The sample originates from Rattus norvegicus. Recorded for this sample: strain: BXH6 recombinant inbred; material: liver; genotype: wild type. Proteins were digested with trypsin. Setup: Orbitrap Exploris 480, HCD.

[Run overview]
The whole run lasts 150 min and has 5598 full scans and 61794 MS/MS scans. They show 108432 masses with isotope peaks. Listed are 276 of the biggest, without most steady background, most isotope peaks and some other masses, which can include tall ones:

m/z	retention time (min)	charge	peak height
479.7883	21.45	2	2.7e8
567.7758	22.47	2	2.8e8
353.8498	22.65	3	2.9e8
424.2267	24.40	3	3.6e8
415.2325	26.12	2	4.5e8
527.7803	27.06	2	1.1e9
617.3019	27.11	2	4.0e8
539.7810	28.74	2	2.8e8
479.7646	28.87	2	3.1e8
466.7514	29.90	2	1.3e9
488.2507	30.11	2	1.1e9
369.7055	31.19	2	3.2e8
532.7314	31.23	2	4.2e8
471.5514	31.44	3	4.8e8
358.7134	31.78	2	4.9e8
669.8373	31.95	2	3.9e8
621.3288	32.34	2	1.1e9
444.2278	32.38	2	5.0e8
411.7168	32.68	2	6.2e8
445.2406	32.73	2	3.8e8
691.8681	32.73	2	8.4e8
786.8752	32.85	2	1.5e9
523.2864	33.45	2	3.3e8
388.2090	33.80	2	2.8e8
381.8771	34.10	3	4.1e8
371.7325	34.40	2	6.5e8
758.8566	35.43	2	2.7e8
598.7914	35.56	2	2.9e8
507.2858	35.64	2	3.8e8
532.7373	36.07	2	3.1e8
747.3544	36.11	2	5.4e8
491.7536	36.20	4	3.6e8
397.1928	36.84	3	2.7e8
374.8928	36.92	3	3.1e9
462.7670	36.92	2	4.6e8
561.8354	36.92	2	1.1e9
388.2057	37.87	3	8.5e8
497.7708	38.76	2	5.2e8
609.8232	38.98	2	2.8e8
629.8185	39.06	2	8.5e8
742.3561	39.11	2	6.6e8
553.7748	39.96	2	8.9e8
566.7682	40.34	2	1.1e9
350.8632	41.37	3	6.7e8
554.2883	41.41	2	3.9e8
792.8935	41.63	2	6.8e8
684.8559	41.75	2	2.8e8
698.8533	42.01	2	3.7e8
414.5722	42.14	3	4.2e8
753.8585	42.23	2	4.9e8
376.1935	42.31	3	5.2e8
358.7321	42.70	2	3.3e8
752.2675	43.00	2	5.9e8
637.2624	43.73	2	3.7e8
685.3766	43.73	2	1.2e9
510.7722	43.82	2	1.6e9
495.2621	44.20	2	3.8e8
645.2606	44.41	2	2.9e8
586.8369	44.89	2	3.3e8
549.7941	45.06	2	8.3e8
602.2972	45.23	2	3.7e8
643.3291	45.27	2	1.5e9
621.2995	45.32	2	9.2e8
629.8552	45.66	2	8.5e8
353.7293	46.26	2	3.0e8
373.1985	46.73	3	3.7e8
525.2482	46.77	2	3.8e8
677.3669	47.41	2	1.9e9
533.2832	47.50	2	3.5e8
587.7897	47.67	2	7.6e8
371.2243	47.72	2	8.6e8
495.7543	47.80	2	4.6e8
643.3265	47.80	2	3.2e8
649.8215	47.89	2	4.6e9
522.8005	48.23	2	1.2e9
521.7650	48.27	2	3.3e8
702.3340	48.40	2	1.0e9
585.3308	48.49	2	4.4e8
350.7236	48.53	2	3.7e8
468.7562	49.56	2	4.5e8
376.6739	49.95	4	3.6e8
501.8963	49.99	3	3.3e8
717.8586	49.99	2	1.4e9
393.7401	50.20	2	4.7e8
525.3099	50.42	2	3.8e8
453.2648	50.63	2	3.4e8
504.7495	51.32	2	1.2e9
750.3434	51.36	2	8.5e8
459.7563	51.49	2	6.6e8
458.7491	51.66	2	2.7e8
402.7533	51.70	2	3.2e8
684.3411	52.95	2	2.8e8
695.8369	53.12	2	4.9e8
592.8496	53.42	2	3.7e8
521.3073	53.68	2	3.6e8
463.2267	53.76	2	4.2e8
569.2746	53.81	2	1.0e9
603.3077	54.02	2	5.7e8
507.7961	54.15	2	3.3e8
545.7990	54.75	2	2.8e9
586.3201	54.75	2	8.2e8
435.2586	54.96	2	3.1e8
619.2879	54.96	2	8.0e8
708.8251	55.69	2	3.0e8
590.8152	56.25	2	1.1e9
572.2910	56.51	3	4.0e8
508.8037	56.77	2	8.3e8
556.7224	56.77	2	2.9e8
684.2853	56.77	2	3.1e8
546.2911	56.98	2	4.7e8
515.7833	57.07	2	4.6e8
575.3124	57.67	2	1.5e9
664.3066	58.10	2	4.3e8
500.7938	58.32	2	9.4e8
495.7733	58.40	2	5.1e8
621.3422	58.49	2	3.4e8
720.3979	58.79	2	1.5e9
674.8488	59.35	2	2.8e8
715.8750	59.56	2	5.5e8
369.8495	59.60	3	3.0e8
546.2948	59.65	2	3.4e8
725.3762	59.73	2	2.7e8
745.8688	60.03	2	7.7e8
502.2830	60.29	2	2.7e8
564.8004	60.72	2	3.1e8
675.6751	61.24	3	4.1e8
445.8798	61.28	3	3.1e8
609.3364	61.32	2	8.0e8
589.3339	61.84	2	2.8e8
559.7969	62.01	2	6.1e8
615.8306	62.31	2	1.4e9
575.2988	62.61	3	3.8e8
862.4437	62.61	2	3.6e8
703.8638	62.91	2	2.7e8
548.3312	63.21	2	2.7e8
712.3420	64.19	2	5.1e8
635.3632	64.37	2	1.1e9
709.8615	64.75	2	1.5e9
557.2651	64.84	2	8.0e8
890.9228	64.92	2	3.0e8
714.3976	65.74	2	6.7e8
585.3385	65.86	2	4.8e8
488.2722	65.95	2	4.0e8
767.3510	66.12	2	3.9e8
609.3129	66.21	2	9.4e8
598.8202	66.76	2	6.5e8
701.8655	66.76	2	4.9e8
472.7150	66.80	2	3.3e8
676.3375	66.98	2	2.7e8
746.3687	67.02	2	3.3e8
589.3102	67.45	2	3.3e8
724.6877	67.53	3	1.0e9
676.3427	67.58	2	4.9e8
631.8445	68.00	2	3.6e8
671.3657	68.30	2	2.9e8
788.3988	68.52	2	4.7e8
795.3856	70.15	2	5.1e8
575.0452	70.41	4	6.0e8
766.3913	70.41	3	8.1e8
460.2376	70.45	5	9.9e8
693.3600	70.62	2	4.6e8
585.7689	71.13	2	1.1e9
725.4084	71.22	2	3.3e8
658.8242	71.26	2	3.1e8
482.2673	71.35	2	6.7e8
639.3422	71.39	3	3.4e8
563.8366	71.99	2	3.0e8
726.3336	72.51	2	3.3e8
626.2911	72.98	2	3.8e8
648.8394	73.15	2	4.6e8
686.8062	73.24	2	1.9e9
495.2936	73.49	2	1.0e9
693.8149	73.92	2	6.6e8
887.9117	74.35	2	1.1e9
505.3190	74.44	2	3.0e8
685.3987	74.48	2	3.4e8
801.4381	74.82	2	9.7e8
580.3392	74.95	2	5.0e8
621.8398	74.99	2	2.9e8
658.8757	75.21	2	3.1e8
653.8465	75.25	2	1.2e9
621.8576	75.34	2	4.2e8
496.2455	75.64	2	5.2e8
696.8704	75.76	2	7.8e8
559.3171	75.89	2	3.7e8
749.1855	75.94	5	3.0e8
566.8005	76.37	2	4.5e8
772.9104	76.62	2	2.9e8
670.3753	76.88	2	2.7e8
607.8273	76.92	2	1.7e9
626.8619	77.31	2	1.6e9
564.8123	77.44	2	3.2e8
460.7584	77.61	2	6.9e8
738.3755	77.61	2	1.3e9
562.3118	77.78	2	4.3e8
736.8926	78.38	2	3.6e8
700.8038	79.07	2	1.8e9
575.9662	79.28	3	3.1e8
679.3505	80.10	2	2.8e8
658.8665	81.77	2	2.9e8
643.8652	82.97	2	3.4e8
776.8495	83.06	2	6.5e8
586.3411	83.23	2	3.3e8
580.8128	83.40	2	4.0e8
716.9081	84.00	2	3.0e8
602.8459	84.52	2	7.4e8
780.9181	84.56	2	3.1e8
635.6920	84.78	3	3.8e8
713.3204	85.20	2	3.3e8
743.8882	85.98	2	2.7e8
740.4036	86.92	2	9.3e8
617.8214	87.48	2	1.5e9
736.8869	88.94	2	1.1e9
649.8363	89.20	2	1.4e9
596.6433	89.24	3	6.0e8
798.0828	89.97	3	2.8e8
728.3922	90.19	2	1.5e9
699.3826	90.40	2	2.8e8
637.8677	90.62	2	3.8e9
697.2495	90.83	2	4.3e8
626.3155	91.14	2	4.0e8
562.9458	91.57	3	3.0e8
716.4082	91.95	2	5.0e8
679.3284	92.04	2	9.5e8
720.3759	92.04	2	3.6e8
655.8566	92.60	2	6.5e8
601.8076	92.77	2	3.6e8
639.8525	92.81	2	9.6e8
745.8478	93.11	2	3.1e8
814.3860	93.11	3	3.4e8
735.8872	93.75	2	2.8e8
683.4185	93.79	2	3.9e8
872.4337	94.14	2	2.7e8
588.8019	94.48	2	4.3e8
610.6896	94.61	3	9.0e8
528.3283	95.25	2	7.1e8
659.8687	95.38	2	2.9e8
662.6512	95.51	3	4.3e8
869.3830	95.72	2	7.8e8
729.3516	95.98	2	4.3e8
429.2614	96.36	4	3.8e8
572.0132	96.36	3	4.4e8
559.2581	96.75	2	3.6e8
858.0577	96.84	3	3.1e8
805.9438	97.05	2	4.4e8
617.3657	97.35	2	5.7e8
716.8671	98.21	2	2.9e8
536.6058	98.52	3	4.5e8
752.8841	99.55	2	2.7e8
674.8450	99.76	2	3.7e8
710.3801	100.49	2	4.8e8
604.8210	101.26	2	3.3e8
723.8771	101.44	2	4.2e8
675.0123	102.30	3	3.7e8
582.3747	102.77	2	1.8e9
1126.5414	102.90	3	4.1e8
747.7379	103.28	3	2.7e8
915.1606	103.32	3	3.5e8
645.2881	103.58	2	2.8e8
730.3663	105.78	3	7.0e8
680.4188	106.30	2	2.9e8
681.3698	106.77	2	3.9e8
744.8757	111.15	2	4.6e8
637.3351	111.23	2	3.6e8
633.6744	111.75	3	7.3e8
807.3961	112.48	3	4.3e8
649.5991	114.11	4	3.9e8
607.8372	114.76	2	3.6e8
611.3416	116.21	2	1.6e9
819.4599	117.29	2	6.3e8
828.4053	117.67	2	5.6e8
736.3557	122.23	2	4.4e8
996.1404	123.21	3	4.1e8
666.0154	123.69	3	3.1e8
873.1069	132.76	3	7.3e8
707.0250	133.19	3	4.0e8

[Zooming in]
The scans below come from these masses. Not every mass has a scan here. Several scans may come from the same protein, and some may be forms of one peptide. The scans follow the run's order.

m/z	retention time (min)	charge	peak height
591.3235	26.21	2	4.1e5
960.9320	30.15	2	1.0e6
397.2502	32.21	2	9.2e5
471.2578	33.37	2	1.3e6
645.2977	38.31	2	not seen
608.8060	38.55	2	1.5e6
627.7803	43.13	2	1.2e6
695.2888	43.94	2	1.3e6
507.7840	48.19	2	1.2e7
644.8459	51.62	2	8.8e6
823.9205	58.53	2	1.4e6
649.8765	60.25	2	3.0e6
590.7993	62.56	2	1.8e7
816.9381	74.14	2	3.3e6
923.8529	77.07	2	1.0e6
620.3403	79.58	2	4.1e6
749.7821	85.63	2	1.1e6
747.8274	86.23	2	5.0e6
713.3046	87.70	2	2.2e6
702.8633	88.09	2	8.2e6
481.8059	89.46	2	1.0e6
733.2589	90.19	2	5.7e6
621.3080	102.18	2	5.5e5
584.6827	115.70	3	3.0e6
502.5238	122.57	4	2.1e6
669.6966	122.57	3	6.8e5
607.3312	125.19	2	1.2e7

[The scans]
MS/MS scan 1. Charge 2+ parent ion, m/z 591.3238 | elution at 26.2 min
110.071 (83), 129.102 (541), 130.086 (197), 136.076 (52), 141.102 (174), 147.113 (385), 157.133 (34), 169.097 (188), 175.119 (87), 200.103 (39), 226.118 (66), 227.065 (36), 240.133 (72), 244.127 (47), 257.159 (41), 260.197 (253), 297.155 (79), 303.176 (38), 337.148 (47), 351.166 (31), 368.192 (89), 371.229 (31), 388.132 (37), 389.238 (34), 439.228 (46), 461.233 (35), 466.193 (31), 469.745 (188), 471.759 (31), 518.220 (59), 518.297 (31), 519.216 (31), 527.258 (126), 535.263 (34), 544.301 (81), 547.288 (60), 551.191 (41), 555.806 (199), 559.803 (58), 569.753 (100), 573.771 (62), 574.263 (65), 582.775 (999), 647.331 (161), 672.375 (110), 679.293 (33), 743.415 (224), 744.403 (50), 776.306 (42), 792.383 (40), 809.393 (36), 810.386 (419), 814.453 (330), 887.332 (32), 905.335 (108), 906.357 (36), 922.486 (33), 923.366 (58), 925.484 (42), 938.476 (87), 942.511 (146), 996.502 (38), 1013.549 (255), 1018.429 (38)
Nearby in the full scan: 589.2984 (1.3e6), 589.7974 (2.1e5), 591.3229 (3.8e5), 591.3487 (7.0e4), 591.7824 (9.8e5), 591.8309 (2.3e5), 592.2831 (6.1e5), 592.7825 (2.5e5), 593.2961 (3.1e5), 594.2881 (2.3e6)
Ion assignments: y_1 (175.119), y_2 (303.176), y_5 (672.375), y_6 (743.415), y_7 (814.453), y_8 (942.511), y_8(2+) (471.759), y_9 (1013.549), y_10(2+) (555.806), b_2 (169.097), b_3 (240.133), b_4 (368.192), b_5 (439.228), y_8-NH3 (925.484), y_10-NH3(2+) (547.288), b_4-NH3 (351.166), a_2 (141.102), int. PAQ (297.155)
Ranked matches: {"APAQAAQQLQR": "near certain, 99%"}
Protein: Interleukin-1 receptor-associated kinase 1 (Irak1, A0A0G2JYX9)
Further peaks fit a co-eluting peptide: EDKYEEEIK (2+), giving y_1 (147.113), y_2 (260.197), y_3 (389.238), y_6 (810.386), b_7 (923.366), y_7 (938.476)

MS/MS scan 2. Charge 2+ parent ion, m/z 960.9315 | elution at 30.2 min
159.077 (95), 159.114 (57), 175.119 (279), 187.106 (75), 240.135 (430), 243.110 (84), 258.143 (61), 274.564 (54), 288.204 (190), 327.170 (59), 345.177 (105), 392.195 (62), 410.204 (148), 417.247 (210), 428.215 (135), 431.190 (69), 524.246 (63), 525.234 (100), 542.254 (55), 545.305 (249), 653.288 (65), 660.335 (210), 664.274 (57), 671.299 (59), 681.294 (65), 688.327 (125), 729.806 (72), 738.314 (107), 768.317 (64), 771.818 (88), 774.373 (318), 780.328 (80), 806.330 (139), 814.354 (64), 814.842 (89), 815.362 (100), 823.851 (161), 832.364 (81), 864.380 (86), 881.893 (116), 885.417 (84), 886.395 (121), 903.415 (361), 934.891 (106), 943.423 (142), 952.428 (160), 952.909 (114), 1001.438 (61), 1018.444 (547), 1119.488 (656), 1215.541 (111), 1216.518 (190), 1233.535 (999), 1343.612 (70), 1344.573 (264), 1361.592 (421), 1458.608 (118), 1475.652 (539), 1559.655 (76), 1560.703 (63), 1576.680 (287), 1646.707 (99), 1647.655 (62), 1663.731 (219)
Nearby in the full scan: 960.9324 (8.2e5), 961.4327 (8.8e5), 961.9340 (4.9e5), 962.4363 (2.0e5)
Ion assignments: y_1 (175.119), y_2 (288.204), y_3 (417.247), y_4 (545.305), y_5 (660.335), y_6 (774.373), y_9 (1119.488), y_10 (1233.535), y_11 (1361.592), y_11(2+) (681.294), y_12 (1475.652), y_12(2+) (738.314), y_13 (1576.680), y_14 (1663.731), y_14(2+) (832.364), y_15(2+) (881.893), b_2 (159.077), b_3 (258.143), b_4 (345.177), b_7 (688.327), b_9 (903.415), b_10 (1018.444), y_10-H2O (1215.541), y_10-NH3 (1216.518), y_11-NH3 (1344.573), y_12-NH3 (1458.608), y_12-NH3(2+) (729.806), y_13-NH3 (1559.655), y_13-NH3(2+) (780.328), y_14-NH3 (1646.707), y_14-NH3(2+) (823.851), b_3-H2O (240.135), b_4-H2O (327.170), b_5-H2O (428.215), b_6-H2O (542.254), b_7-NH3 (671.299), b_9-H2O (885.417), b_9-NH3 (886.395), p-NH3(2+) (952.428), int. SV-CO (159.114), int. SV (187.106), int. NQ (243.110), int. STNQ (431.190)
Ranked matches: {"ASVSTNQNTDENDQELR": "near certain, 99%"}
Protein: Tankyrase 1 binding protein 1 (Tnks1bp1, D3ZF26)

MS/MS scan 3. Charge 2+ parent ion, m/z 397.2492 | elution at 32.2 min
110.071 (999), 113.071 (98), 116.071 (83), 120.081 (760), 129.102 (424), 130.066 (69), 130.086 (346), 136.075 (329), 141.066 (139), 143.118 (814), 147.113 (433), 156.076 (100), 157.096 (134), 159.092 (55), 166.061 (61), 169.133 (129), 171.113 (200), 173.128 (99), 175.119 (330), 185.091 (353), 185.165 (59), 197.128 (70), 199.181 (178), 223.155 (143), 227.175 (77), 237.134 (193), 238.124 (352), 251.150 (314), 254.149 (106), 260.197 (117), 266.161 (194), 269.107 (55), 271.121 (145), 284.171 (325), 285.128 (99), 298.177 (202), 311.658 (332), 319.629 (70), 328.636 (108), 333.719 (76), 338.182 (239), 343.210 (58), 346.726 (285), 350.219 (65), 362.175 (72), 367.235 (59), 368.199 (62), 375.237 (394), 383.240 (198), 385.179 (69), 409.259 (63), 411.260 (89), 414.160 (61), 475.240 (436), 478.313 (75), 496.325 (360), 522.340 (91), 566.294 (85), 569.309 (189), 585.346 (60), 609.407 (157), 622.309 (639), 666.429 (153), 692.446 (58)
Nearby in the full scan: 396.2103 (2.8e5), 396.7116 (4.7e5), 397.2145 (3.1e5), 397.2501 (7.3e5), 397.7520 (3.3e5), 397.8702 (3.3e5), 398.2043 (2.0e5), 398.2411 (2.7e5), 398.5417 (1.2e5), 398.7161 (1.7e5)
Ion assignments: y_1 (147.113), y_3 (383.240), y_4 (496.325), b_3 (298.177), b_4 (411.260), y_1-H2O (129.102), y_1-NH3 (130.086), y_4-H2O (478.313), a_2 (173.128), int. IHV (350.219), immonium H (110.071)
Ranked matches: {"SLPIHVK": "long shot, 35%", "SPLIHVK": "long shot, 30%", "SLPIVHK": "long shot, 10%"}
The order of two neighbouring residues is in doubt.
Protein: Solute carrier organic anion transporter family, member 6d1 (Slco6d1, A0A0G2JWY3), if the peptide is right

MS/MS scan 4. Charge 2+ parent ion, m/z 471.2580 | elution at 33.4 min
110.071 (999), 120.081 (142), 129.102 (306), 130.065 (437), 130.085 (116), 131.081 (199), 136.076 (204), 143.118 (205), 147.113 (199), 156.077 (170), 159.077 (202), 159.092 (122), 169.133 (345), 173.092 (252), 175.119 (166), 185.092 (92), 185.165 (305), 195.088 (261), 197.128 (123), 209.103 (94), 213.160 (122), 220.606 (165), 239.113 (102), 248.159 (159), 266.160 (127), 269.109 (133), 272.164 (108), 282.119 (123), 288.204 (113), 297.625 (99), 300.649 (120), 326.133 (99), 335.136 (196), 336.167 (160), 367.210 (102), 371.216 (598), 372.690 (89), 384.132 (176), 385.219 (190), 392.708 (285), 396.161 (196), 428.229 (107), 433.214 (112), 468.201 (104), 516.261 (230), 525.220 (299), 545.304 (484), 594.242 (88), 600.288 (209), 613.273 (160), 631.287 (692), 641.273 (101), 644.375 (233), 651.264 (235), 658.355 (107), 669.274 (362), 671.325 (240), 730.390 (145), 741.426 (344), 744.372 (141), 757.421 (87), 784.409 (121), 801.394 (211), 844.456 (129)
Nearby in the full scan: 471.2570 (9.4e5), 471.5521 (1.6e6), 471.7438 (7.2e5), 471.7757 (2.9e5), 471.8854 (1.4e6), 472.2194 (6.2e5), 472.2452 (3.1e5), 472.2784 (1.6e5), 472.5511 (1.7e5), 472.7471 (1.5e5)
Ion assignments: y_1 (175.119), y_2 (288.204), y_4 (545.304), y_5 (644.375), y_6 (741.426), y_6(2+) (371.216), a_2 (173.092)
Ranked matches: {"EAPVQELR": "near certain, 98%"}
Protein: Vacuolar protein sorting 13 homolog A (Vps13a, A0A8I5ZVN0)

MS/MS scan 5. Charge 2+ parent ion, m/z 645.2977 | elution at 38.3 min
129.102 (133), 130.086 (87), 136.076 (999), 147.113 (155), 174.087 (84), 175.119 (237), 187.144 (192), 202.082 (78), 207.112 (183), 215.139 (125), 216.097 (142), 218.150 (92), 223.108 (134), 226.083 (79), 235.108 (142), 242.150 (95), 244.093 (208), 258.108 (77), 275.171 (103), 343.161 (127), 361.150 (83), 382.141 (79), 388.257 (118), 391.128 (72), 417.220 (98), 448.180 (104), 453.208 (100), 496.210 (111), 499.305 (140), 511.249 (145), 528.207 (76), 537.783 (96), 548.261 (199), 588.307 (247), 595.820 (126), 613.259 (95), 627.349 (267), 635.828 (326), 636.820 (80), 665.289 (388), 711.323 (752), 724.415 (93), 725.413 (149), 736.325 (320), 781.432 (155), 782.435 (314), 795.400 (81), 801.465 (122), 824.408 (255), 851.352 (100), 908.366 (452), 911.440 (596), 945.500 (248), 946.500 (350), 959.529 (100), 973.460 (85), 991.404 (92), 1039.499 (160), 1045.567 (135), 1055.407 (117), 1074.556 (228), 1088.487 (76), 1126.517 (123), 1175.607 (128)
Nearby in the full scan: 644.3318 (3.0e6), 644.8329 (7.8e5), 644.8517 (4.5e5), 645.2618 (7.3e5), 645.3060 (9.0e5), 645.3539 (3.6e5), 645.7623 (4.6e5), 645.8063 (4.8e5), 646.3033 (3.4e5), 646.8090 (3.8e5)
Ion assignments: y_1 (175.119), y_3 (417.220), y_4 (548.261), y_5 (711.323), y_6 (824.408), y_7 (911.440), y_8 (1039.499), y_8-H2O(2+) (511.249), b_3-H2O (361.150), b_4-H2O (448.180), a_2 (223.108), immonium Y (136.076)
Ranked matches: {"YSQSIYMQNR": "very likely, 90%"}
Protein: Isoform 2 of Plakophilin-2 (Pkp2, F1M7L9-2) (or a close relative)

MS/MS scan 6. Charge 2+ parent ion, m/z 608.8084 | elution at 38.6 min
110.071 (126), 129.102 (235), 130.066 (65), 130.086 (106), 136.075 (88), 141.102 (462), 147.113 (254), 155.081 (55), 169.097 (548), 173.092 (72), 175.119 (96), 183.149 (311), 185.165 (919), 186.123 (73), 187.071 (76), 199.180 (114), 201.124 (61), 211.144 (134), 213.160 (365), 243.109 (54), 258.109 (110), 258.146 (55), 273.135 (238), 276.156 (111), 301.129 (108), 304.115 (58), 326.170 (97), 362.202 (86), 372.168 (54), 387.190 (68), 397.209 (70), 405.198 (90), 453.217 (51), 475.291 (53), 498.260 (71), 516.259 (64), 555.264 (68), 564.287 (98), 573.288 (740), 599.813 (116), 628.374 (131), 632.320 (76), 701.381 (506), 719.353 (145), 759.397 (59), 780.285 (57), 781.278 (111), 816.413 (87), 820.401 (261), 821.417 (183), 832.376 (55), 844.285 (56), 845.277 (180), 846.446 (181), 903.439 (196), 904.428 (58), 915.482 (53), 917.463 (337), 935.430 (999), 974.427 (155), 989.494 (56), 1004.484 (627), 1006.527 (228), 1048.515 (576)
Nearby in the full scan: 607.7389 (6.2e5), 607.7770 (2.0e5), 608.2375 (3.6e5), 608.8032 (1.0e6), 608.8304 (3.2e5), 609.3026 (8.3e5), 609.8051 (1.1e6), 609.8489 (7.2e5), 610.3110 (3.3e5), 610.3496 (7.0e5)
Ion assignments: y_1 (147.113), y_2 (276.156), y_3 (405.198), y_5 (632.320), y_6 (719.353), y_7 (820.401), y_8 (935.430), y_9 (1048.515), y_10(2+) (573.288), b_2 (169.097), b_4 (397.209), b_5 (498.260), y_1-H2O (129.102), y_1-NH3 (130.086), y_2-H2O (258.146), y_3-H2O (387.190), y_10-H2O(2+) (564.287), a_2 (141.102), int. PI-CO (183.149), int. PI (211.144), int. DTS (304.115), int. PID (326.170)
Ranked matches: {"APIDTSNIEEK": "near certain, 99%"}
Protein: Exosome complex component RRP45 (Exosc9, Q4QR75)
Further peaks fit a co-eluting peptide: LVTSDPEINTK (2+), giving b_2 (213.160), y_3 (362.202), y_4 (475.291), y_6 (701.381), y_7 (816.413), y_8 (903.439), y_9 (1004.484)

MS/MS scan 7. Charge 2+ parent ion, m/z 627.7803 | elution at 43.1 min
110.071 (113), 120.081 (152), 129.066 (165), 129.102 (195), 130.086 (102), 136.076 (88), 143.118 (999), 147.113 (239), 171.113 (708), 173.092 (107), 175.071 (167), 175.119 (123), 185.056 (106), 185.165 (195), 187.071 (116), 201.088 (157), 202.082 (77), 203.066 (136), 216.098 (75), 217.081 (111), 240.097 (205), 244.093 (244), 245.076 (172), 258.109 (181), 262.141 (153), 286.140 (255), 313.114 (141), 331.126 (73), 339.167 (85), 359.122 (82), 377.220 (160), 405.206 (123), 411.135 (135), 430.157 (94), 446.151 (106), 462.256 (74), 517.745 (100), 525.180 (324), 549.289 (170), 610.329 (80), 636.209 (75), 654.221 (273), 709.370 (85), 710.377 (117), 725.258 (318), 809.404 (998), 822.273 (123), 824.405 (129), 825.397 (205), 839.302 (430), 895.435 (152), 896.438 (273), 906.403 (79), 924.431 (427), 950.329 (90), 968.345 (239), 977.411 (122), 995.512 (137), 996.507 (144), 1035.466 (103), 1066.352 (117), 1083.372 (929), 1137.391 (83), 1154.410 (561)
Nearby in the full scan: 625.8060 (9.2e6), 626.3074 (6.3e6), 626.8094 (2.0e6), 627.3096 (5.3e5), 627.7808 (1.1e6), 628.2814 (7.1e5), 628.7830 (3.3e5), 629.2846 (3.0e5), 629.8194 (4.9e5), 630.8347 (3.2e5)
Ion assignments: y_1 (147.113), y_2 (262.141), y_4 (462.256), y_5 (549.289), y_7 (809.404), y_7(2+) (405.206), y_8 (924.431), b_2 (203.066), b_3 (331.126), b_4 (446.151), y_1-H2O (129.102), y_1-NH3 (130.086), y_9-NH3 (1035.466), y_9-H2O(2+) (517.745), b_2-H2O (185.056), b_3-H2O (313.114), a_2 (175.071), immonium Y (136.076)
Ranked matches: {"DSQDPYSSLDK": "near certain, 99%"}
Protein: Tankyrase 1 binding protein 1 (Tnks1bp1, D3ZF26)

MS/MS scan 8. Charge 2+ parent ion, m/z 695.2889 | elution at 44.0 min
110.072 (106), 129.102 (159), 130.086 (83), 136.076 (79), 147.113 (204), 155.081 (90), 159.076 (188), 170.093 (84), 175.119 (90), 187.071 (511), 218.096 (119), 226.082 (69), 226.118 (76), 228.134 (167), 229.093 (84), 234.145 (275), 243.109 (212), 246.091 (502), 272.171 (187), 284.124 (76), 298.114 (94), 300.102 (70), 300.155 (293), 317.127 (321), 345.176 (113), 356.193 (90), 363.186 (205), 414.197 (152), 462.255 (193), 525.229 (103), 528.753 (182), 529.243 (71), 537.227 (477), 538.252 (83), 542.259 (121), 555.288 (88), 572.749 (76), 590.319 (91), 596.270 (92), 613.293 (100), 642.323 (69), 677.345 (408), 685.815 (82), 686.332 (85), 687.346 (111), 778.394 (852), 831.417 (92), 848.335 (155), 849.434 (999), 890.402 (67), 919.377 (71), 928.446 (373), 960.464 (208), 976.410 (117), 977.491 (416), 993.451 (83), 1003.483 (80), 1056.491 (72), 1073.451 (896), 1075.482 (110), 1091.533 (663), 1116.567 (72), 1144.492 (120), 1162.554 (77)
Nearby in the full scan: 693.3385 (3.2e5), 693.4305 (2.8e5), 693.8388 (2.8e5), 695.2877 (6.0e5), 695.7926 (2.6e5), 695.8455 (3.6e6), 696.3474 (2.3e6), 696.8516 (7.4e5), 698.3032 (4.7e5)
Ion assignments: y_1 (175.119), y_2 (272.171), y_5 (555.288), y_6 (642.323), y_8 (848.335), y_9 (919.377), y_10 (976.410), y_11 (1073.451), y_11(2+) (537.227), y_12 (1144.492), y_12(2+) (572.749), b_2 (246.091), b_3 (317.127), y_5-NH3 (538.252), b_3-NH3 (300.102), a_2 (218.096), int. APG (226.118), int. PGE (284.124)
Ranked matches: {"NMAPGAGC(+45.99)SPGEPR": "near certain, 99%"}
Protein: Tankyrase 1 binding protein 1 (Tnks1bp1, D3ZF26)
Further peaks fit a co-eluting peptide: DALNQATSQVESK (2+), giving y_1 (147.113), b_2 (187.071), y_2 (234.145), b_3 (300.155), y_3 (363.186), b_4 (414.197), y_4 (462.255), b_5 (542.259), b_6 (613.293), y_6 (677.345), y_7 (778.394), y_8 (849.434), y_9 (977.491), y_10 (1091.533)

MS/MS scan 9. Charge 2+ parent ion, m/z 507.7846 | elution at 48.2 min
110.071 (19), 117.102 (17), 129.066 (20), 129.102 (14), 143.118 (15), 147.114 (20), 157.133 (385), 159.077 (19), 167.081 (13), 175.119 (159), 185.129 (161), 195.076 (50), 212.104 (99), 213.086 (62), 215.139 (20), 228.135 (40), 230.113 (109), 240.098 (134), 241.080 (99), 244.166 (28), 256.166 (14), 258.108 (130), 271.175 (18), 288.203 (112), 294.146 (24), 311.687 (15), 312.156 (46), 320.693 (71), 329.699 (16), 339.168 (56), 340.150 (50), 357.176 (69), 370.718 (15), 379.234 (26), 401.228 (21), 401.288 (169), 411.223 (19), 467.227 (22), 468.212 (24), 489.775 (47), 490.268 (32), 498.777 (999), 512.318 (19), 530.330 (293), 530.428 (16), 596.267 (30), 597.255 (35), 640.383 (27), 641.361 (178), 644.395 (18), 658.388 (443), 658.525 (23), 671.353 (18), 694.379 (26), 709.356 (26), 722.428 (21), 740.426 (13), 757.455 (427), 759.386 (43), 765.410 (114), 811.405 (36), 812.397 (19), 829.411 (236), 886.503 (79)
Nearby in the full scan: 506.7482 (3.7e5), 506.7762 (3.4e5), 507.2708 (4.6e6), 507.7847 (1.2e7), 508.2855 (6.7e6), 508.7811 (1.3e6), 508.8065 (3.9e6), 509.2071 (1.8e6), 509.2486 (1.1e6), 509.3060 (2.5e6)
Ion assignments: y_1 (175.119), y_2 (288.203), y_3 (401.288), y_4 (530.330), y_5 (658.388), y_5(2+) (329.699), y_6 (757.455), y_6(2+) (379.234), y_7 (886.503), b_2 (258.108), b_3 (357.176), y_2-NH3 (271.175), y_4-H2O (512.318), y_5-H2O (640.383), y_5-NH3 (641.361), y_5-H2O(2+) (320.693), y_6-NH3 (740.426), y_6-NH3(2+) (370.718), b_2-H2O (240.098), b_2-NH3 (241.080), b_3-H2O (339.168), b_3-NH3 (340.150), b_4-H2O (467.227), b_4-NH3 (468.212), b_5-H2O (596.267), b_5-NH3 (597.255), b_6-H2O (709.356), a_2 (230.113), p-H2O(2+) (498.777), int. VQ (228.135)
Ranked matches: {"QEVQELLR": "near certain, 99%"}
Protein: Cytochrome P450 4F1 (Cyp4f1, P33274)

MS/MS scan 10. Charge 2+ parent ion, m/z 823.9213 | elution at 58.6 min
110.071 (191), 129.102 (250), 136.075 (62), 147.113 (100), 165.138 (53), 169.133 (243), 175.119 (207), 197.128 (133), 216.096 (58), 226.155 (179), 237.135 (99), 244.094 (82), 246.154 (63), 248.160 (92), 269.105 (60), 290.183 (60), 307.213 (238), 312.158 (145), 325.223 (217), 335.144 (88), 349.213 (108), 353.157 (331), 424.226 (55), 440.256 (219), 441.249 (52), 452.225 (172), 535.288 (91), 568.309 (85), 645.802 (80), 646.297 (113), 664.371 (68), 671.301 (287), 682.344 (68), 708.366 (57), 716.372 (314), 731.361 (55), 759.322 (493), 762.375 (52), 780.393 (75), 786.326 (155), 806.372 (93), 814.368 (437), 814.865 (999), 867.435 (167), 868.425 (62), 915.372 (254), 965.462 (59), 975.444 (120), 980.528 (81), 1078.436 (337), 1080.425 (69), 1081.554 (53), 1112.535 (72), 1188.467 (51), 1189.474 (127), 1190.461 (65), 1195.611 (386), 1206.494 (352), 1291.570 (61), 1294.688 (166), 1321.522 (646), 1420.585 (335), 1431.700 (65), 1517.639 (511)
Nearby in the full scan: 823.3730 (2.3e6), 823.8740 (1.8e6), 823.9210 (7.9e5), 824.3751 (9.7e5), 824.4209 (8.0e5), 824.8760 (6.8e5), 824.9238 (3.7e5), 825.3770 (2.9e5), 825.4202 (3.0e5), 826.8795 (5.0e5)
Ion assignments: y_1 (147.113), y_2 (248.160), y_3 (349.213), y_4 (535.288), y_5 (682.344), y_7 (867.435), y_8 (980.528), y_9 (1081.554), y_10 (1195.611), y_11 (1294.688), y_12(2+) (716.372), b_2 (216.096), b_3 (353.157), b_4 (452.225), b_7 (780.393), b_9 (965.462), b_10 (1112.535), y_1-H2O (129.102), b_3-H2O (335.144), b_7-H2O (762.375), immonium H (110.071)
Ranked matches: {"SQHVNTLGQFWTTK": "near certain, 99%"}
Protein: Dehydrogenase/reductase 3 (Dhrs3, A0ABZ3NNF2)
Further peaks fit a co-eluting peptide: KPVDQYEDC(+45.99)YLAR (2+), giving y_1 (175.119), b_2 (226.155), y_2 (246.154), b_3 (325.223), b_5 (568.309), y_5 (671.301), y_6 (786.326), y_7 (915.372), b_8 (975.444), y_8 (1078.436), y_9 (1206.494), y_10 (1321.522), y_11 (1420.585), y_12 (1517.639)

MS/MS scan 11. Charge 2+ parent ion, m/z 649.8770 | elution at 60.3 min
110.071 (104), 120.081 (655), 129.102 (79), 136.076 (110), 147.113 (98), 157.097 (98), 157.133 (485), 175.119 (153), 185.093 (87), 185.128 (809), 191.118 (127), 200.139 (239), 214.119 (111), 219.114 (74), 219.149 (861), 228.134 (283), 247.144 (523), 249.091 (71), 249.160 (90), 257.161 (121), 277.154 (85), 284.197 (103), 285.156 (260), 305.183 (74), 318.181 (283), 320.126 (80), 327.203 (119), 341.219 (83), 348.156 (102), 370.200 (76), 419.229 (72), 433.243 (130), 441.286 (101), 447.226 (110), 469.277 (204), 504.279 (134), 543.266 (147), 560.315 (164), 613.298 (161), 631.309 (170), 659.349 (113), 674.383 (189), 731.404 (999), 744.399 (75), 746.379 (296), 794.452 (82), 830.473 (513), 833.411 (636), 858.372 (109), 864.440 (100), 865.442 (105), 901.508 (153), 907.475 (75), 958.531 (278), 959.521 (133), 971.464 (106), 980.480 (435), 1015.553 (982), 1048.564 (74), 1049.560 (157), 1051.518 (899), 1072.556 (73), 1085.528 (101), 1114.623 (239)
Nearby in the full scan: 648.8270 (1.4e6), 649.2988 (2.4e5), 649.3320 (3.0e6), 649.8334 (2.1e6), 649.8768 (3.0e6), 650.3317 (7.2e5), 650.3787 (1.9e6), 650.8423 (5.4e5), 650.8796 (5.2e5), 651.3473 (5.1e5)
Ion assignments: y_1 (147.113), y_3 (305.183), y_5 (433.243), y_6 (504.279), y_8 (674.383), y_9 (731.404), y_10 (830.473), y_11 (901.508), y_12 (958.531), y_13 (1015.553), y_14 (1114.623), b_2 (185.128), b_3 (284.197), b_4 (341.219), b_6 (469.277), y_1-H2O (129.102), a_2 (157.133), int. VGG (214.119), int. GAV (228.134), int. VGGA (285.156), int. LVGG (327.203)
Ranked matches: {"ALVGGAVGGLAGAASK": "near certain, 99%"}
Protein: Vacuolar protein sorting 13 homolog A (Vps13a, A0A8I5ZVN0)
Further peaks fit a co-eluting peptide: FVAFSGEGQSLR (2+), giving y_1 (175.119), b_2 (247.144), b_3 (318.181), y_5 (560.315), y_7 (746.379), y_8 (833.411), y_9 (980.480), y_10 (1051.518)

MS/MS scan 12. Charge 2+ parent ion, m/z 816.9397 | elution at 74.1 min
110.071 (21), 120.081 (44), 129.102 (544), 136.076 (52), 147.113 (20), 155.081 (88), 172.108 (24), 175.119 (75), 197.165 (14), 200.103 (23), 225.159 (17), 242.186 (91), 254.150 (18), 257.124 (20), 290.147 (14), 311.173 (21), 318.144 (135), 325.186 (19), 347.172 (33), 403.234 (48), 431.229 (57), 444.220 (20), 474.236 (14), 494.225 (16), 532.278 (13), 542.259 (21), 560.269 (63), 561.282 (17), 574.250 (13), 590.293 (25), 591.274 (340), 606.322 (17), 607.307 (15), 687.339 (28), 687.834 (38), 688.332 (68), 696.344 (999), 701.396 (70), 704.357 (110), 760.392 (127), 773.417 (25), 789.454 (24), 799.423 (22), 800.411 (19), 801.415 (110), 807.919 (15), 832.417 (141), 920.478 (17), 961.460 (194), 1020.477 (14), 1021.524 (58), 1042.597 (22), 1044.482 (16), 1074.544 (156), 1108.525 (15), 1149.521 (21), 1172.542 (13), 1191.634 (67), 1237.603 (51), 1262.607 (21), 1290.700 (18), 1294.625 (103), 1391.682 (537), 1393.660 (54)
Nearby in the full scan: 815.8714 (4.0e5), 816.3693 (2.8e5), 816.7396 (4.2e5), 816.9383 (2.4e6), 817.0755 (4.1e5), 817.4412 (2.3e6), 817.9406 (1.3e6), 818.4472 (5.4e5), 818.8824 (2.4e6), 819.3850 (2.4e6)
Ion assignments: y_1 (175.119), y_4 (494.225), y_5 (591.274), y_6 (704.357), y_7 (832.417), y_8 (961.460), y_9 (1074.544), y_10 (1237.603), y_11 (1294.625), y_12 (1391.682), y_12(2+) (696.344), y_13(2+) (760.392), b_2 (242.186), b_9 (1042.597), y_5-NH3 (574.250), y_12-NH3(2+) (687.834), b_2-NH3 (225.159), int. PG (155.081), int. PGY (318.144), int. PGYL (431.229), int. PGYLE (560.269), int. PGYLEQ (688.332), immonium Y (136.076)
Ranked matches: {"LKPGYLEQLPGMMR": "near certain, 99%"}
Protein: Glutathione S-transferase Mu 7 (Gstm7, P08009)
Further peaks fit a co-eluting peptide: GALTVGITNTVGSSISR (2+), giving y_6 (606.322), y_9 (920.478), y_10 (1021.524), y_12 (1191.634), y_13 (1290.700)

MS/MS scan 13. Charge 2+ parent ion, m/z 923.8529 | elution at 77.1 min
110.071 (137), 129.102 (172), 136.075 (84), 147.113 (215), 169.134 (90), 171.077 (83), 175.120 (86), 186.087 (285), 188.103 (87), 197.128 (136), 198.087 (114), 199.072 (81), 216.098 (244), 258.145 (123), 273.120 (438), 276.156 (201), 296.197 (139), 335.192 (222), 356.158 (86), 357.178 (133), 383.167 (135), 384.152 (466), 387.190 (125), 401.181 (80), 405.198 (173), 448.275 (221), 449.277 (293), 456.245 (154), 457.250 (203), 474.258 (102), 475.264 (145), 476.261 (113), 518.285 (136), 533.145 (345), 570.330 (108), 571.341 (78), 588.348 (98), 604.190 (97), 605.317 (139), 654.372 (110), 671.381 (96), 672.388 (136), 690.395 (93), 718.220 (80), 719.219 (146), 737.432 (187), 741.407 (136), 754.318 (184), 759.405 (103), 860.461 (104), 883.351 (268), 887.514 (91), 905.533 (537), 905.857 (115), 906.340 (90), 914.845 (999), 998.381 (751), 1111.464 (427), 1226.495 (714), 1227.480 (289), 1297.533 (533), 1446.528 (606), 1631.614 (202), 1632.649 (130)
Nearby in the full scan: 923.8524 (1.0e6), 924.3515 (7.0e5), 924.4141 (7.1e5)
Ion assignments: y_1 (147.113), y_2 (276.156), y_3 (405.198), y_4 (518.285), y_5 (605.317), y_6 (754.318), y_7 (883.351), y_8 (998.381), y_9 (1111.464), y_10 (1226.495), y_11 (1297.533), y_12 (1446.528), y_14 (1631.614), b_2 (216.098), b_3 (273.120), b_4 (401.181), y_1-H2O (129.102), y_2-H2O (258.145), y_3-H2O (387.190), b_2-H2O (198.087), b_2-NH3 (199.072), b_4-H2O (383.167), b_4-NH3 (384.152), b_5-NH3 (533.145), b_6-NH3 (604.190), b_7-H2O (718.220), b_7-NH3 (719.219), a_2 (188.103), p-H2O(2+) (914.845), int. GQ (186.087)
Ranked matches: {"QSGQC(+45.99)ADIDEC(+45.99)SLEEK": "near certain, 99%"}
Protein: Protein disulfide isomerase Creld2 (Creld2, Q4G063)

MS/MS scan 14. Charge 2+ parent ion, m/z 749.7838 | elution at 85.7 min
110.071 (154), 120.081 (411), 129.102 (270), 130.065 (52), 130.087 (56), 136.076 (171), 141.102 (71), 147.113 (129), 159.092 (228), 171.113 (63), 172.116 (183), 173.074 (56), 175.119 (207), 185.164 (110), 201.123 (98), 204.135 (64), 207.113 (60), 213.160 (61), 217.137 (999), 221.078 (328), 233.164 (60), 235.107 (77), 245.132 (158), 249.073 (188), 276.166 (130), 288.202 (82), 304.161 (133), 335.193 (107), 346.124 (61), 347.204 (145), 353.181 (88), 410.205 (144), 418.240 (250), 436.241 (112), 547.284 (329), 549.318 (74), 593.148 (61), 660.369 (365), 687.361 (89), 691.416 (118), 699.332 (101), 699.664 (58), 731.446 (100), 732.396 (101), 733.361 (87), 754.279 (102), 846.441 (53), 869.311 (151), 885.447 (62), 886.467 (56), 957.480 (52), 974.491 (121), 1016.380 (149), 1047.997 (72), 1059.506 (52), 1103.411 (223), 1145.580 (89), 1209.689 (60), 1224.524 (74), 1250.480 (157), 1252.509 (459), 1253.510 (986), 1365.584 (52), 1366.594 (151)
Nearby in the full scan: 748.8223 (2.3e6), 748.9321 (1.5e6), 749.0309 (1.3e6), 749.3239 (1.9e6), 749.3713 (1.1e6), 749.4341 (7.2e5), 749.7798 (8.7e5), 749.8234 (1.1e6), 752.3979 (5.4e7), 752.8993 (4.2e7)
Ion assignments: y_1 (147.113), y_6 (754.279), y_7 (869.311), y_8 (1016.380), y_9 (1103.411), y_10 (1250.480), b_2 (249.073), y_1-H2O (129.102), y_1-NH3 (130.087), a_2 (221.078), immonium F (120.081)
Ranked matches: {"C(+45.99)VFSFDSNC(+45.99)QEK": "near certain, 99%"}
Protein: Cytochrome P450 4F1 (Cyp4f1, P33274) (or a close relative)

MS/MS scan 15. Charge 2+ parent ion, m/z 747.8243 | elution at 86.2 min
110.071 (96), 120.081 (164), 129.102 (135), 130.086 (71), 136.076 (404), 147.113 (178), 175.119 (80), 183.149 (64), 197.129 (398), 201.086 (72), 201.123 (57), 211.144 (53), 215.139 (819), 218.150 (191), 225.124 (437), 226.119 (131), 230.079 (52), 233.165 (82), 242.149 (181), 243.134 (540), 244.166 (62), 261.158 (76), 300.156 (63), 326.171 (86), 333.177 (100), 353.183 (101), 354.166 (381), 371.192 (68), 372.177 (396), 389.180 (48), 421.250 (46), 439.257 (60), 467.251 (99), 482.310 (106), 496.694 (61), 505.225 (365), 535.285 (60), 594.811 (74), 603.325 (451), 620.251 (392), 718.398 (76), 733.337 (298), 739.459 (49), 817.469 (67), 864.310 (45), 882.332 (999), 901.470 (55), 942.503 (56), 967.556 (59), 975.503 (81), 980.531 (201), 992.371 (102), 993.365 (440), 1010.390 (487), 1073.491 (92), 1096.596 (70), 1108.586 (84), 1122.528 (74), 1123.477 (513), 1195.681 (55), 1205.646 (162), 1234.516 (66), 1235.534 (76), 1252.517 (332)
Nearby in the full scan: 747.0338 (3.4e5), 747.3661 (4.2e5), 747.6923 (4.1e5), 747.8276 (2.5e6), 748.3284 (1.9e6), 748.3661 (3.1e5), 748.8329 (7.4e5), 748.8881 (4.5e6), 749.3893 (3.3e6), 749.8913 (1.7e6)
Ion assignments: y_1 (147.113), y_2 (218.150), y_3 (333.177), y_5 (505.225), y_6 (620.251), y_7 (733.337), y_8 (882.332), y_9 (1010.390), y_10 (1123.477), y_11 (1252.517), b_2 (243.134), b_3 (372.177), y_1-H2O (129.102), y_1-NH3 (130.086), y_2-NH3 (201.123), y_9-NH3 (993.365), y_9-H2O(2+) (496.694), y_11-H2O (1234.516), b_2-H2O (225.124), b_3-H2O (354.166), b_4-H2O (467.251), a_2 (215.139), int. LQ (242.149), int. ELQ-H2O (353.183), int. ELQ (371.192)
Ranked matches: {"ELELQC(+45.99)LDGDDAK": "near certain, 99%"}
Protein: Band 3 anion transport protein (Slc4a1, P23562)

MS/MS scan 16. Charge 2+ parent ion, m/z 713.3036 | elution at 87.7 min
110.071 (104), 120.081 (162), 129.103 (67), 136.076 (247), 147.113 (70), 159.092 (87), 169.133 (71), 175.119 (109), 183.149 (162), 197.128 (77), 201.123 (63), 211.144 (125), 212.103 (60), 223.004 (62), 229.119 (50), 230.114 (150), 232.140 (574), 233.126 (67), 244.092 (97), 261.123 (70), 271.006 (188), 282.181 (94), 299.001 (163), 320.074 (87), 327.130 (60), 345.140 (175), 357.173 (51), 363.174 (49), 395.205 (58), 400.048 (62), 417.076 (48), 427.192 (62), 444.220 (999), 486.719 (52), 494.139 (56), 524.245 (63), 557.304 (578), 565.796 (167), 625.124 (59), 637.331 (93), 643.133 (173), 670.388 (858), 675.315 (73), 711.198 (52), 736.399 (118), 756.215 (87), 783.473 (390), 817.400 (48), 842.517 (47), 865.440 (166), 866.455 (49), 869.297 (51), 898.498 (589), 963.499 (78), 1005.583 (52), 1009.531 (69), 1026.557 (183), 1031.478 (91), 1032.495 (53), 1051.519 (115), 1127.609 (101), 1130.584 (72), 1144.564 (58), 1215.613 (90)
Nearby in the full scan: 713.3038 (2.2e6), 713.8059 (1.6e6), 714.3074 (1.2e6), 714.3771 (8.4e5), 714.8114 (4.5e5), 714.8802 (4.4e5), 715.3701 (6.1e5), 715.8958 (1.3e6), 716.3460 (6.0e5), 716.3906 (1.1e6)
Ion assignments: y_1 (175.119), y_2 (232.140), y_4 (444.220), y_5 (557.304), y_6 (670.388), y_7 (783.473), y_8 (898.498), y_9 (1026.557), y_10 (1127.609), b_2 (299.001), b_3 (400.048), b_5 (643.133), b_6 (756.215), b_7 (869.297), y_4-NH3 (427.192), y_9-NH3 (1009.531), b_5-H2O (625.124), a_2 (271.006), int. LP-CO (183.149), int. DI-CO (201.123), int. LP (211.144), int. TQ-H2O (212.103), int. DI (229.119), int. TQ (230.114), int. QD (244.092), int. TQD-H2O (327.130), int. TQD (345.140), int. C(+45.99)TQD (494.139)
Ranked matches: {"C(+45.99)C(+45.99)TQDILLPDGR": "near certain, 99%"}
Protein: Cytochrome P450 4F1 (Cyp4f1, P33274)
Further peaks fit a co-eluting peptide: DDGSWEVIEGYR (2+), giving y_3 (395.205), y_4 (524.245), y_5 (637.331), y_6 (736.399), y_7 (865.440), y_8 (1051.519)

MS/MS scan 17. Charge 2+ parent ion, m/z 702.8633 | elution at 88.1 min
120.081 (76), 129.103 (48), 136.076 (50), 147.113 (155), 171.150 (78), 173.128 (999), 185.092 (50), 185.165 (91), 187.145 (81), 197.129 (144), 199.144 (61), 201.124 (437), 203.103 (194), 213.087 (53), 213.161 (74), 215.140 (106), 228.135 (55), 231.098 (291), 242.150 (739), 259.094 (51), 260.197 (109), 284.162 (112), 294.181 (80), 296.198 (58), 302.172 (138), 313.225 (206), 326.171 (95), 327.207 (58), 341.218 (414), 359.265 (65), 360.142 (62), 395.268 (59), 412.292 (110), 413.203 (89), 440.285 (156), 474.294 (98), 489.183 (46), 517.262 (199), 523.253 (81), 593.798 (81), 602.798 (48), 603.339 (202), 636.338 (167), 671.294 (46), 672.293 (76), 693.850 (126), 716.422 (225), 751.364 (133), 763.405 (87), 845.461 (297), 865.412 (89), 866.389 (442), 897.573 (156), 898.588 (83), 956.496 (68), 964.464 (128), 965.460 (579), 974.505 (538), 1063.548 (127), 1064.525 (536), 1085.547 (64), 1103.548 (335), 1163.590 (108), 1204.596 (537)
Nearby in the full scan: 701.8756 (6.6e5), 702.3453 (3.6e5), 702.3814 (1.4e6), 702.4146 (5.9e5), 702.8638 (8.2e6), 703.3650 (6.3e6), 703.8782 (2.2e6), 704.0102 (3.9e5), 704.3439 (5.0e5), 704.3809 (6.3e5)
Ion assignments: y_1 (147.113), y_2 (260.197), y_3 (359.265), y_4 (474.294), y_5 (603.339), y_6 (716.422), y_7 (845.461), y_8 (974.505), y_9 (1103.548), y_10 (1204.596), y_10(2+) (602.798), b_2 (201.124), b_3 (302.172), y_1-H2O (129.103), y_8-H2O (956.496), y_9-H2O (1085.547), y_10-H2O(2+) (593.798), b_3-H2O (284.162), b_4-H2O (413.203), b_6-H2O (671.294), a_2 (173.128), p-H2O(2+) (693.850), int. VL-CO (185.165), int. LT-CO (187.145), int. LT-H2O (197.129), int. TE-CO (203.103), int. TE-H2O (213.087), int. VL (213.161), int. LT (215.140), int. TE (231.098), int. EE (259.094), int. TEE (360.142), int. TEEE (489.183)
Ranked matches: {"SLTEEEIEDVLK": "near certain, 99%"}
Protein: Arylamine N-acetyltransferase 2 (Nat2, P50298) (or a close relative)

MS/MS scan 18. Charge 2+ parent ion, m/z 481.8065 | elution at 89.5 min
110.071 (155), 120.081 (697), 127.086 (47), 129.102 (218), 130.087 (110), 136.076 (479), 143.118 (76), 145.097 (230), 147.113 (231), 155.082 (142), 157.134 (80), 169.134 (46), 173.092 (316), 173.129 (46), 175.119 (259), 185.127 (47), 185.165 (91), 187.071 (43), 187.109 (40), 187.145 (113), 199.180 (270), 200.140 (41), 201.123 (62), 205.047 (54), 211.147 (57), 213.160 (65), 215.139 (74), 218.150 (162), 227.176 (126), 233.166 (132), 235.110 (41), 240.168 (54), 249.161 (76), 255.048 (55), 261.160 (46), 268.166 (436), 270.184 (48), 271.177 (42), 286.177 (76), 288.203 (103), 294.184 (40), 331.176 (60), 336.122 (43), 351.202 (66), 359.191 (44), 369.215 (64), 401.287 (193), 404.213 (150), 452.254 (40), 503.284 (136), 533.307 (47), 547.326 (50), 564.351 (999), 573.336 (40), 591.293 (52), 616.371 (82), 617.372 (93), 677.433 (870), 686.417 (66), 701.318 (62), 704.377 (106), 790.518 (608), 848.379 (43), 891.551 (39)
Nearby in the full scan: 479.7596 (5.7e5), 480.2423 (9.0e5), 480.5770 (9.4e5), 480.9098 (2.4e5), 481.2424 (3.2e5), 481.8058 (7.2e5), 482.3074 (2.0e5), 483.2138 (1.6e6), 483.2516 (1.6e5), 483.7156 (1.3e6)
Ion assignments: y_1 (175.119), y_2 (288.203), y_3 (401.287), y_4 (564.351), y_5 (677.433), y_6 (790.518), b_2 (173.092), b_3 (286.177), y_2-NH3 (271.177), y_4-NH3 (547.326), b_2-H2O (155.082), b_3-H2O (268.166), a_2 (145.097), int. TL-CO (187.145), int. LL-CO (199.180), int. TL (215.139), int. LL (227.176), immonium Y (136.076)
Ranked matches: {"ATLLYLLR": "near certain, 99%"}
Protein: Rho GTPase activating protein 45 (Arhgap45, A0ABK0L8V3)

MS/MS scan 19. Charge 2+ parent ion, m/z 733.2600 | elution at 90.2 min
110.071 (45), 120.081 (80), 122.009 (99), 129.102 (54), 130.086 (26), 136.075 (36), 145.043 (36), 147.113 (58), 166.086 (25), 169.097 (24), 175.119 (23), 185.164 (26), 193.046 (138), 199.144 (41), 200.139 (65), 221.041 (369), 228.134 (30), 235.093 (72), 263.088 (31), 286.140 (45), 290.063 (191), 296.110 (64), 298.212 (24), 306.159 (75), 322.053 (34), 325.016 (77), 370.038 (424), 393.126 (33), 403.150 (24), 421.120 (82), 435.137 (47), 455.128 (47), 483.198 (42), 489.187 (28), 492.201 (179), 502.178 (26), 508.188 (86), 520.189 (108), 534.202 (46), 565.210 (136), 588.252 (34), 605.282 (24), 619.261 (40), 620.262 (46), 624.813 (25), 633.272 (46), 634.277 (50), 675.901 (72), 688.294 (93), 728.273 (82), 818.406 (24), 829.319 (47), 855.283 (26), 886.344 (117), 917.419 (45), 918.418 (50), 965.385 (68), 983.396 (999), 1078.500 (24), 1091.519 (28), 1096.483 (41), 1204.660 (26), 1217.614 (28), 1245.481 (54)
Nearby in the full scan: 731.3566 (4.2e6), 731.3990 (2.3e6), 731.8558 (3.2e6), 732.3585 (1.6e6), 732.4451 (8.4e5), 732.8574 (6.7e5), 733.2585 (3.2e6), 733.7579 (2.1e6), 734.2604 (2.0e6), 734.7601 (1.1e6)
Ion assignments: y_1 (147.113), y_2 (296.110), y_4 (508.188), y_5 (565.210), y_6 (728.273), y_7 (829.319), y_8 (886.344), y_9 (983.396), y_9(2+) (492.201), y_10 (1096.483), y_11 (1245.481), b_2 (221.041), b_3 (370.038), y_1-H2O (129.102), y_1-NH3 (130.086), y_3-H2O (393.126), y_9-H2O (965.385), y_9-H2O(2+) (483.198), a_2 (193.046), int. C(+45.99)L-CO (235.093), int. C(+45.99)L (263.088), immonium Y (136.075)
Ranked matches: {"AC(+45.99)C(+45.99)LPGTYGPDC(+45.99)K": "near certain, 99%"}
Protein: Protein disulfide isomerase Creld2 (Creld2, Q4G063)

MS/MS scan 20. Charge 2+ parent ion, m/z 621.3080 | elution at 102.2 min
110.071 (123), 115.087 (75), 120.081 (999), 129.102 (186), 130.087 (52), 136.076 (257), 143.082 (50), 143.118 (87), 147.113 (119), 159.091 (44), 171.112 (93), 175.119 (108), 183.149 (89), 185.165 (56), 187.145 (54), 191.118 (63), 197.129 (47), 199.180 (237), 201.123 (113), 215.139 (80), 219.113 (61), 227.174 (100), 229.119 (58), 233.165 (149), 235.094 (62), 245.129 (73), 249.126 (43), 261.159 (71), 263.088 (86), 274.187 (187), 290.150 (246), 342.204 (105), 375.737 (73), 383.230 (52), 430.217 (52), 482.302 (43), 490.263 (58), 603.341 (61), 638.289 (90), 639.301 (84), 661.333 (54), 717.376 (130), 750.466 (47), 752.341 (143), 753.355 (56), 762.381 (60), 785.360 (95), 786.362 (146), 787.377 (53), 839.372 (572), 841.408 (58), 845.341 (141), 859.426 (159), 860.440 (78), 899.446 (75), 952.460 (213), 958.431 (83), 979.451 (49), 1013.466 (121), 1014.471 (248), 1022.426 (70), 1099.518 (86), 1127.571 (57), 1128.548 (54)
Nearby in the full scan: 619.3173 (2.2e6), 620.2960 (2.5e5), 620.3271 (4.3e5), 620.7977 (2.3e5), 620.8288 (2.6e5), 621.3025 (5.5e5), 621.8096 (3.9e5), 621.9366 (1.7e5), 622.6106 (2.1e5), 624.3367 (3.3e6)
Ion assignments: y_1 (175.119), y_2 (274.187), y_5 (603.341), y_7 (839.372), y_8 (952.460), y_9 (1099.518), b_2 (143.082), b_3 (290.150), b_5 (490.263), b_7 (752.341), a_2 (115.087), immonium F (120.081)
Ranked matches: {"AAFLSC(+45.99)LTDVR": "near certain, 99%"}
Protein: Vacuolar protein sorting-associated protein 51 homolog (Vps51, A6HZC7)

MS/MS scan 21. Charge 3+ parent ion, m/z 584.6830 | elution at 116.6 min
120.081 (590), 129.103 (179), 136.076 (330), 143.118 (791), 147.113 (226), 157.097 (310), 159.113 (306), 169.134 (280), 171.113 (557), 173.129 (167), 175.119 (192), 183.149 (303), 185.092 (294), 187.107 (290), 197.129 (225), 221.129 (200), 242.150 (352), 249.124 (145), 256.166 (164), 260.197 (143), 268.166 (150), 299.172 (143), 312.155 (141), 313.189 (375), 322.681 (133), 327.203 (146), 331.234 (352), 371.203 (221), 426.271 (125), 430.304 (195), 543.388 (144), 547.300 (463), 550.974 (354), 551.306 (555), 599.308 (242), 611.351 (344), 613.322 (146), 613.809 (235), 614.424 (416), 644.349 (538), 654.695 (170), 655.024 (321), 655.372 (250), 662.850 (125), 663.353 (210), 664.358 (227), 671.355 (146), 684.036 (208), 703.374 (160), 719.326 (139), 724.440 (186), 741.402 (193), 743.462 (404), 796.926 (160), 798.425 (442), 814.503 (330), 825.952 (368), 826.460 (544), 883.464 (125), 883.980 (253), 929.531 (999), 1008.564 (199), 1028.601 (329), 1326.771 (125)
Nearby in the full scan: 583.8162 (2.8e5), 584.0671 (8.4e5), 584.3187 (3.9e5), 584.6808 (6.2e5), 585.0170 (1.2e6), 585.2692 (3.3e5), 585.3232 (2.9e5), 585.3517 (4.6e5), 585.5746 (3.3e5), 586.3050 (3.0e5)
Ion assignments: y_1 (147.113), y_2 (260.197), y_3 (331.234), y_4 (430.304), y_5 (543.388), y_6 (614.424), y_7 (743.462), y_8 (814.503), y_9 (929.531), y_10 (1028.601), y_14 (1326.771), b_2 (171.113), b_3 (242.150), b_4 (313.189), b_5 (426.271), b_8 (611.351), b_9 (724.440), y_1-H2O (129.103), y_14-NH3(2+) (655.372), a_2 (143.118), int. AAI (256.166), int. IAGG (299.172), int. AAIA (327.203)
Ranked matches: {"AVAAIAGGLVDAEALVALK": "near certain, 99%"}
Protein: NADH-ubiquinone oxidoreductase 75 kDa subunit, mitochondrial (Ndufs1, Q66HF1)

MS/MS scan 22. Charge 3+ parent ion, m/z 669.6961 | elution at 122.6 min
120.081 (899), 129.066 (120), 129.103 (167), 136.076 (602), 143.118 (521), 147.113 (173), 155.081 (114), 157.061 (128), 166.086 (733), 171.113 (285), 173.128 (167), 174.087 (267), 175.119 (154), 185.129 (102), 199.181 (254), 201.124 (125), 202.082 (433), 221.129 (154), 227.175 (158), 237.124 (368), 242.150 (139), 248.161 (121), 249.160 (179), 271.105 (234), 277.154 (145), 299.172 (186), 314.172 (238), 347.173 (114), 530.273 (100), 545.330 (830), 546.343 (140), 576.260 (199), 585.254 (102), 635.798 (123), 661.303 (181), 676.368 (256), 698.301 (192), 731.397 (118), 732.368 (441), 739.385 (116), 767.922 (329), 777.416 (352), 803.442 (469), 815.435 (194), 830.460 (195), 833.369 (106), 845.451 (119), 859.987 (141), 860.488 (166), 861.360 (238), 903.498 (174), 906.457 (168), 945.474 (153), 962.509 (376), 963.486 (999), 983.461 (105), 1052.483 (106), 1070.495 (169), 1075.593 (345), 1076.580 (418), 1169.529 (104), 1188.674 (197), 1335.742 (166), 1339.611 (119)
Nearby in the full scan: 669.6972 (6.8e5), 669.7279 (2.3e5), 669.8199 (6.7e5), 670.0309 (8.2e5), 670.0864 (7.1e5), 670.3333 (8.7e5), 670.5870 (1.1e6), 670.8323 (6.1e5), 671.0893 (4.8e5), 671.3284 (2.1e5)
Ion assignments: y_1 (175.119), y_6 (815.435), y_7 (962.509), y_8 (1075.593), y_9 (1188.674), y_10 (1335.742), y_13(2+) (767.922), y_14(2+) (803.442), y_15(2+) (859.987), y_16(2+) (903.498), b_2 (202.082), y_7-NH3 (945.474), b_3-H2O (271.105), a_2 (174.087), int. LAG (242.150), int. GAAF (347.173), immonium F (120.081), y_15(2+) M+1 (860.488)
Ranked matches: {"NSSLAGAAFLLFC(+45.99)LLHKR": "near certain, 99%"}
Protein: ATP-binding cassette sub-family D member 3 (Abcd3, P16970)

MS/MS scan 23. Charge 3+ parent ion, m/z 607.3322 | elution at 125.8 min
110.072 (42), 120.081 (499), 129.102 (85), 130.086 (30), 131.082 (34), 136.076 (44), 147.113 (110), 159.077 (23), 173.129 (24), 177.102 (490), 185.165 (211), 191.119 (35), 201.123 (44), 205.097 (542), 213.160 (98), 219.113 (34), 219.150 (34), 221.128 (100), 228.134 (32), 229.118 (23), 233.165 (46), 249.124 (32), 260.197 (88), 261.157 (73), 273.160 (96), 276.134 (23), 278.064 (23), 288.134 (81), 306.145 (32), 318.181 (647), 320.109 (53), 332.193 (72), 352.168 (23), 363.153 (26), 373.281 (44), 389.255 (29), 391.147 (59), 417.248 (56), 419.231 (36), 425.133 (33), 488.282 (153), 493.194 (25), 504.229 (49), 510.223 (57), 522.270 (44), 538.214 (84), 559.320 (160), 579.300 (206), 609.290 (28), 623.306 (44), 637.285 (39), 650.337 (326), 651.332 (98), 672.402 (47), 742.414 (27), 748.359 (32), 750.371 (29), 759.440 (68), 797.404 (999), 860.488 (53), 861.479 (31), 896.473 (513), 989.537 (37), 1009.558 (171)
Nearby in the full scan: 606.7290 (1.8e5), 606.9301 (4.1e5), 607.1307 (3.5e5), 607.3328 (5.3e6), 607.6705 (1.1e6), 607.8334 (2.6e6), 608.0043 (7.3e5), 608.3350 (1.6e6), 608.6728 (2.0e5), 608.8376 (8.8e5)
Ion assignments: y_1 (147.113), y_2 (261.157), y_2(2+) (131.082), y_3 (332.193), y_5 (488.282), y_6 (559.320), y_7 (672.402), y_8 (759.440), y_9 (860.488), y_10 (989.537), b_2 (159.077), b_3 (306.145), b_4 (419.231), y_1-H2O (129.102), y_1-NH3 (130.086), y_11-NH3(2+) (522.270), b_3-H2O (288.134), b_7-H2O (742.414), int. AGV (228.134), immonium F (120.081)
Ranked matches: {"GTFLLDLAETSLAGVANK": "near certain, 99%"}
Protein: Band 3 anion transport protein (Slc4a1, P23562)

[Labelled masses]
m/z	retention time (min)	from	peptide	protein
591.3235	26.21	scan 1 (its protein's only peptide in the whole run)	APAQAAQQLQR	Irak1 (rests on one peptide)
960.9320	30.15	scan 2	ASVSTNQNTDENDQELR	Tnks1bp1
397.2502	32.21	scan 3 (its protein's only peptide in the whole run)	SLPIHVK (only a guess)	Slco6d1, if the peptide is right (rests on one peptide)
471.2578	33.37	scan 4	EAPVQELR	Vps13a
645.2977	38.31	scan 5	YSQSIYMQNR	Pkp2 (or a close relative)
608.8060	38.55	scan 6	APIDTSNIEEK	Exosc9
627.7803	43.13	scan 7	DSQDPYSSLDK	Tnks1bp1
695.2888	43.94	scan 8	NMAPGAGC(+45.99)SPGEPR	Tnks1bp1
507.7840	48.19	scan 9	QEVQELLR	Cyp4f1
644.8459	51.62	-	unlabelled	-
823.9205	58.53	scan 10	SQHVNTLGQFWTTK	Dhrs3
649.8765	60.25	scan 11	ALVGGAVGGLAGAASK	Vps13a
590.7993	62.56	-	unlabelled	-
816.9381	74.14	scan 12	LKPGYLEQLPGMMR	Gstm7
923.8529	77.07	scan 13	QSGQC(+45.99)ADIDEC(+45.99)SLEEK	Creld2
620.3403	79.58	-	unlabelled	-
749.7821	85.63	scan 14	C(+45.99)VFSFDSNC(+45.99)QEK	Cyp4f1 (or a close relative)
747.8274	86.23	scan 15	ELELQC(+45.99)LDGDDAK	Slc4a1
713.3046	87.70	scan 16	C(+45.99)C(+45.99)TQDILLPDGR	Cyp4f1
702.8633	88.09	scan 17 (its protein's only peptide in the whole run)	SLTEEEIEDVLK	Nat2 (or a close relative) (rests on one peptide)
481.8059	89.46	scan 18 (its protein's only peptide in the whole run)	ATLLYLLR	Arhgap45 (rests on one peptide)
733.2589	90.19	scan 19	AC(+45.99)C(+45.99)LPGTYGPDC(+45.99)K	Creld2
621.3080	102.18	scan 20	AAFLSC(+45.99)LTDVR	Vps51
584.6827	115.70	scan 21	AVAAIAGGLVDAEALVALK	Ndufs1
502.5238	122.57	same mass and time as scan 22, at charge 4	NSSLAGAAFLLFC(+45.99)LLHKR	Abcd3
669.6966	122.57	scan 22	NSSLAGAAFLLFC(+45.99)LLHKR	Abcd3
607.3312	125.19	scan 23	GTFLLDLAETSLAGVANK	Slc4a1

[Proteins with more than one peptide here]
- Scans 2, 7 and 8: 3 peptides of Tankyrase 1 binding protein 1 (Tnks1bp1, D3ZF26). These scans cover residues 840-850, 882-898 and 1267-1280 of its 1705 residues.
- Scans 4 and 11: 2 peptides of Vacuolar protein sorting 13 homolog A (Vps13a, A0A8I5ZVN0). These scans cover residues 1536-1543 and 3247-3262 of its 3456 residues.
- Scans 9, 14 and 16: 3 peptides of Cytochrome P450 4F1 (Cyp4f1, P33274). These scans cover residues 206-217, 356-363 and 401-412 of its 524 residues. 1 of the peptides could also come from a close relative.
- Scans 13 and 19: 2 peptides of Protein disulfide isomerase Creld2 (Creld2, Q4G063). These scans cover residues 123-135 and 281-296 of its 349 residues.
- Scans 15 and 23: 2 peptides of Band 3 anion transport protein (Slc4a1, P23562). These scans cover residues 131-148 and 896-908 of its 927 residues.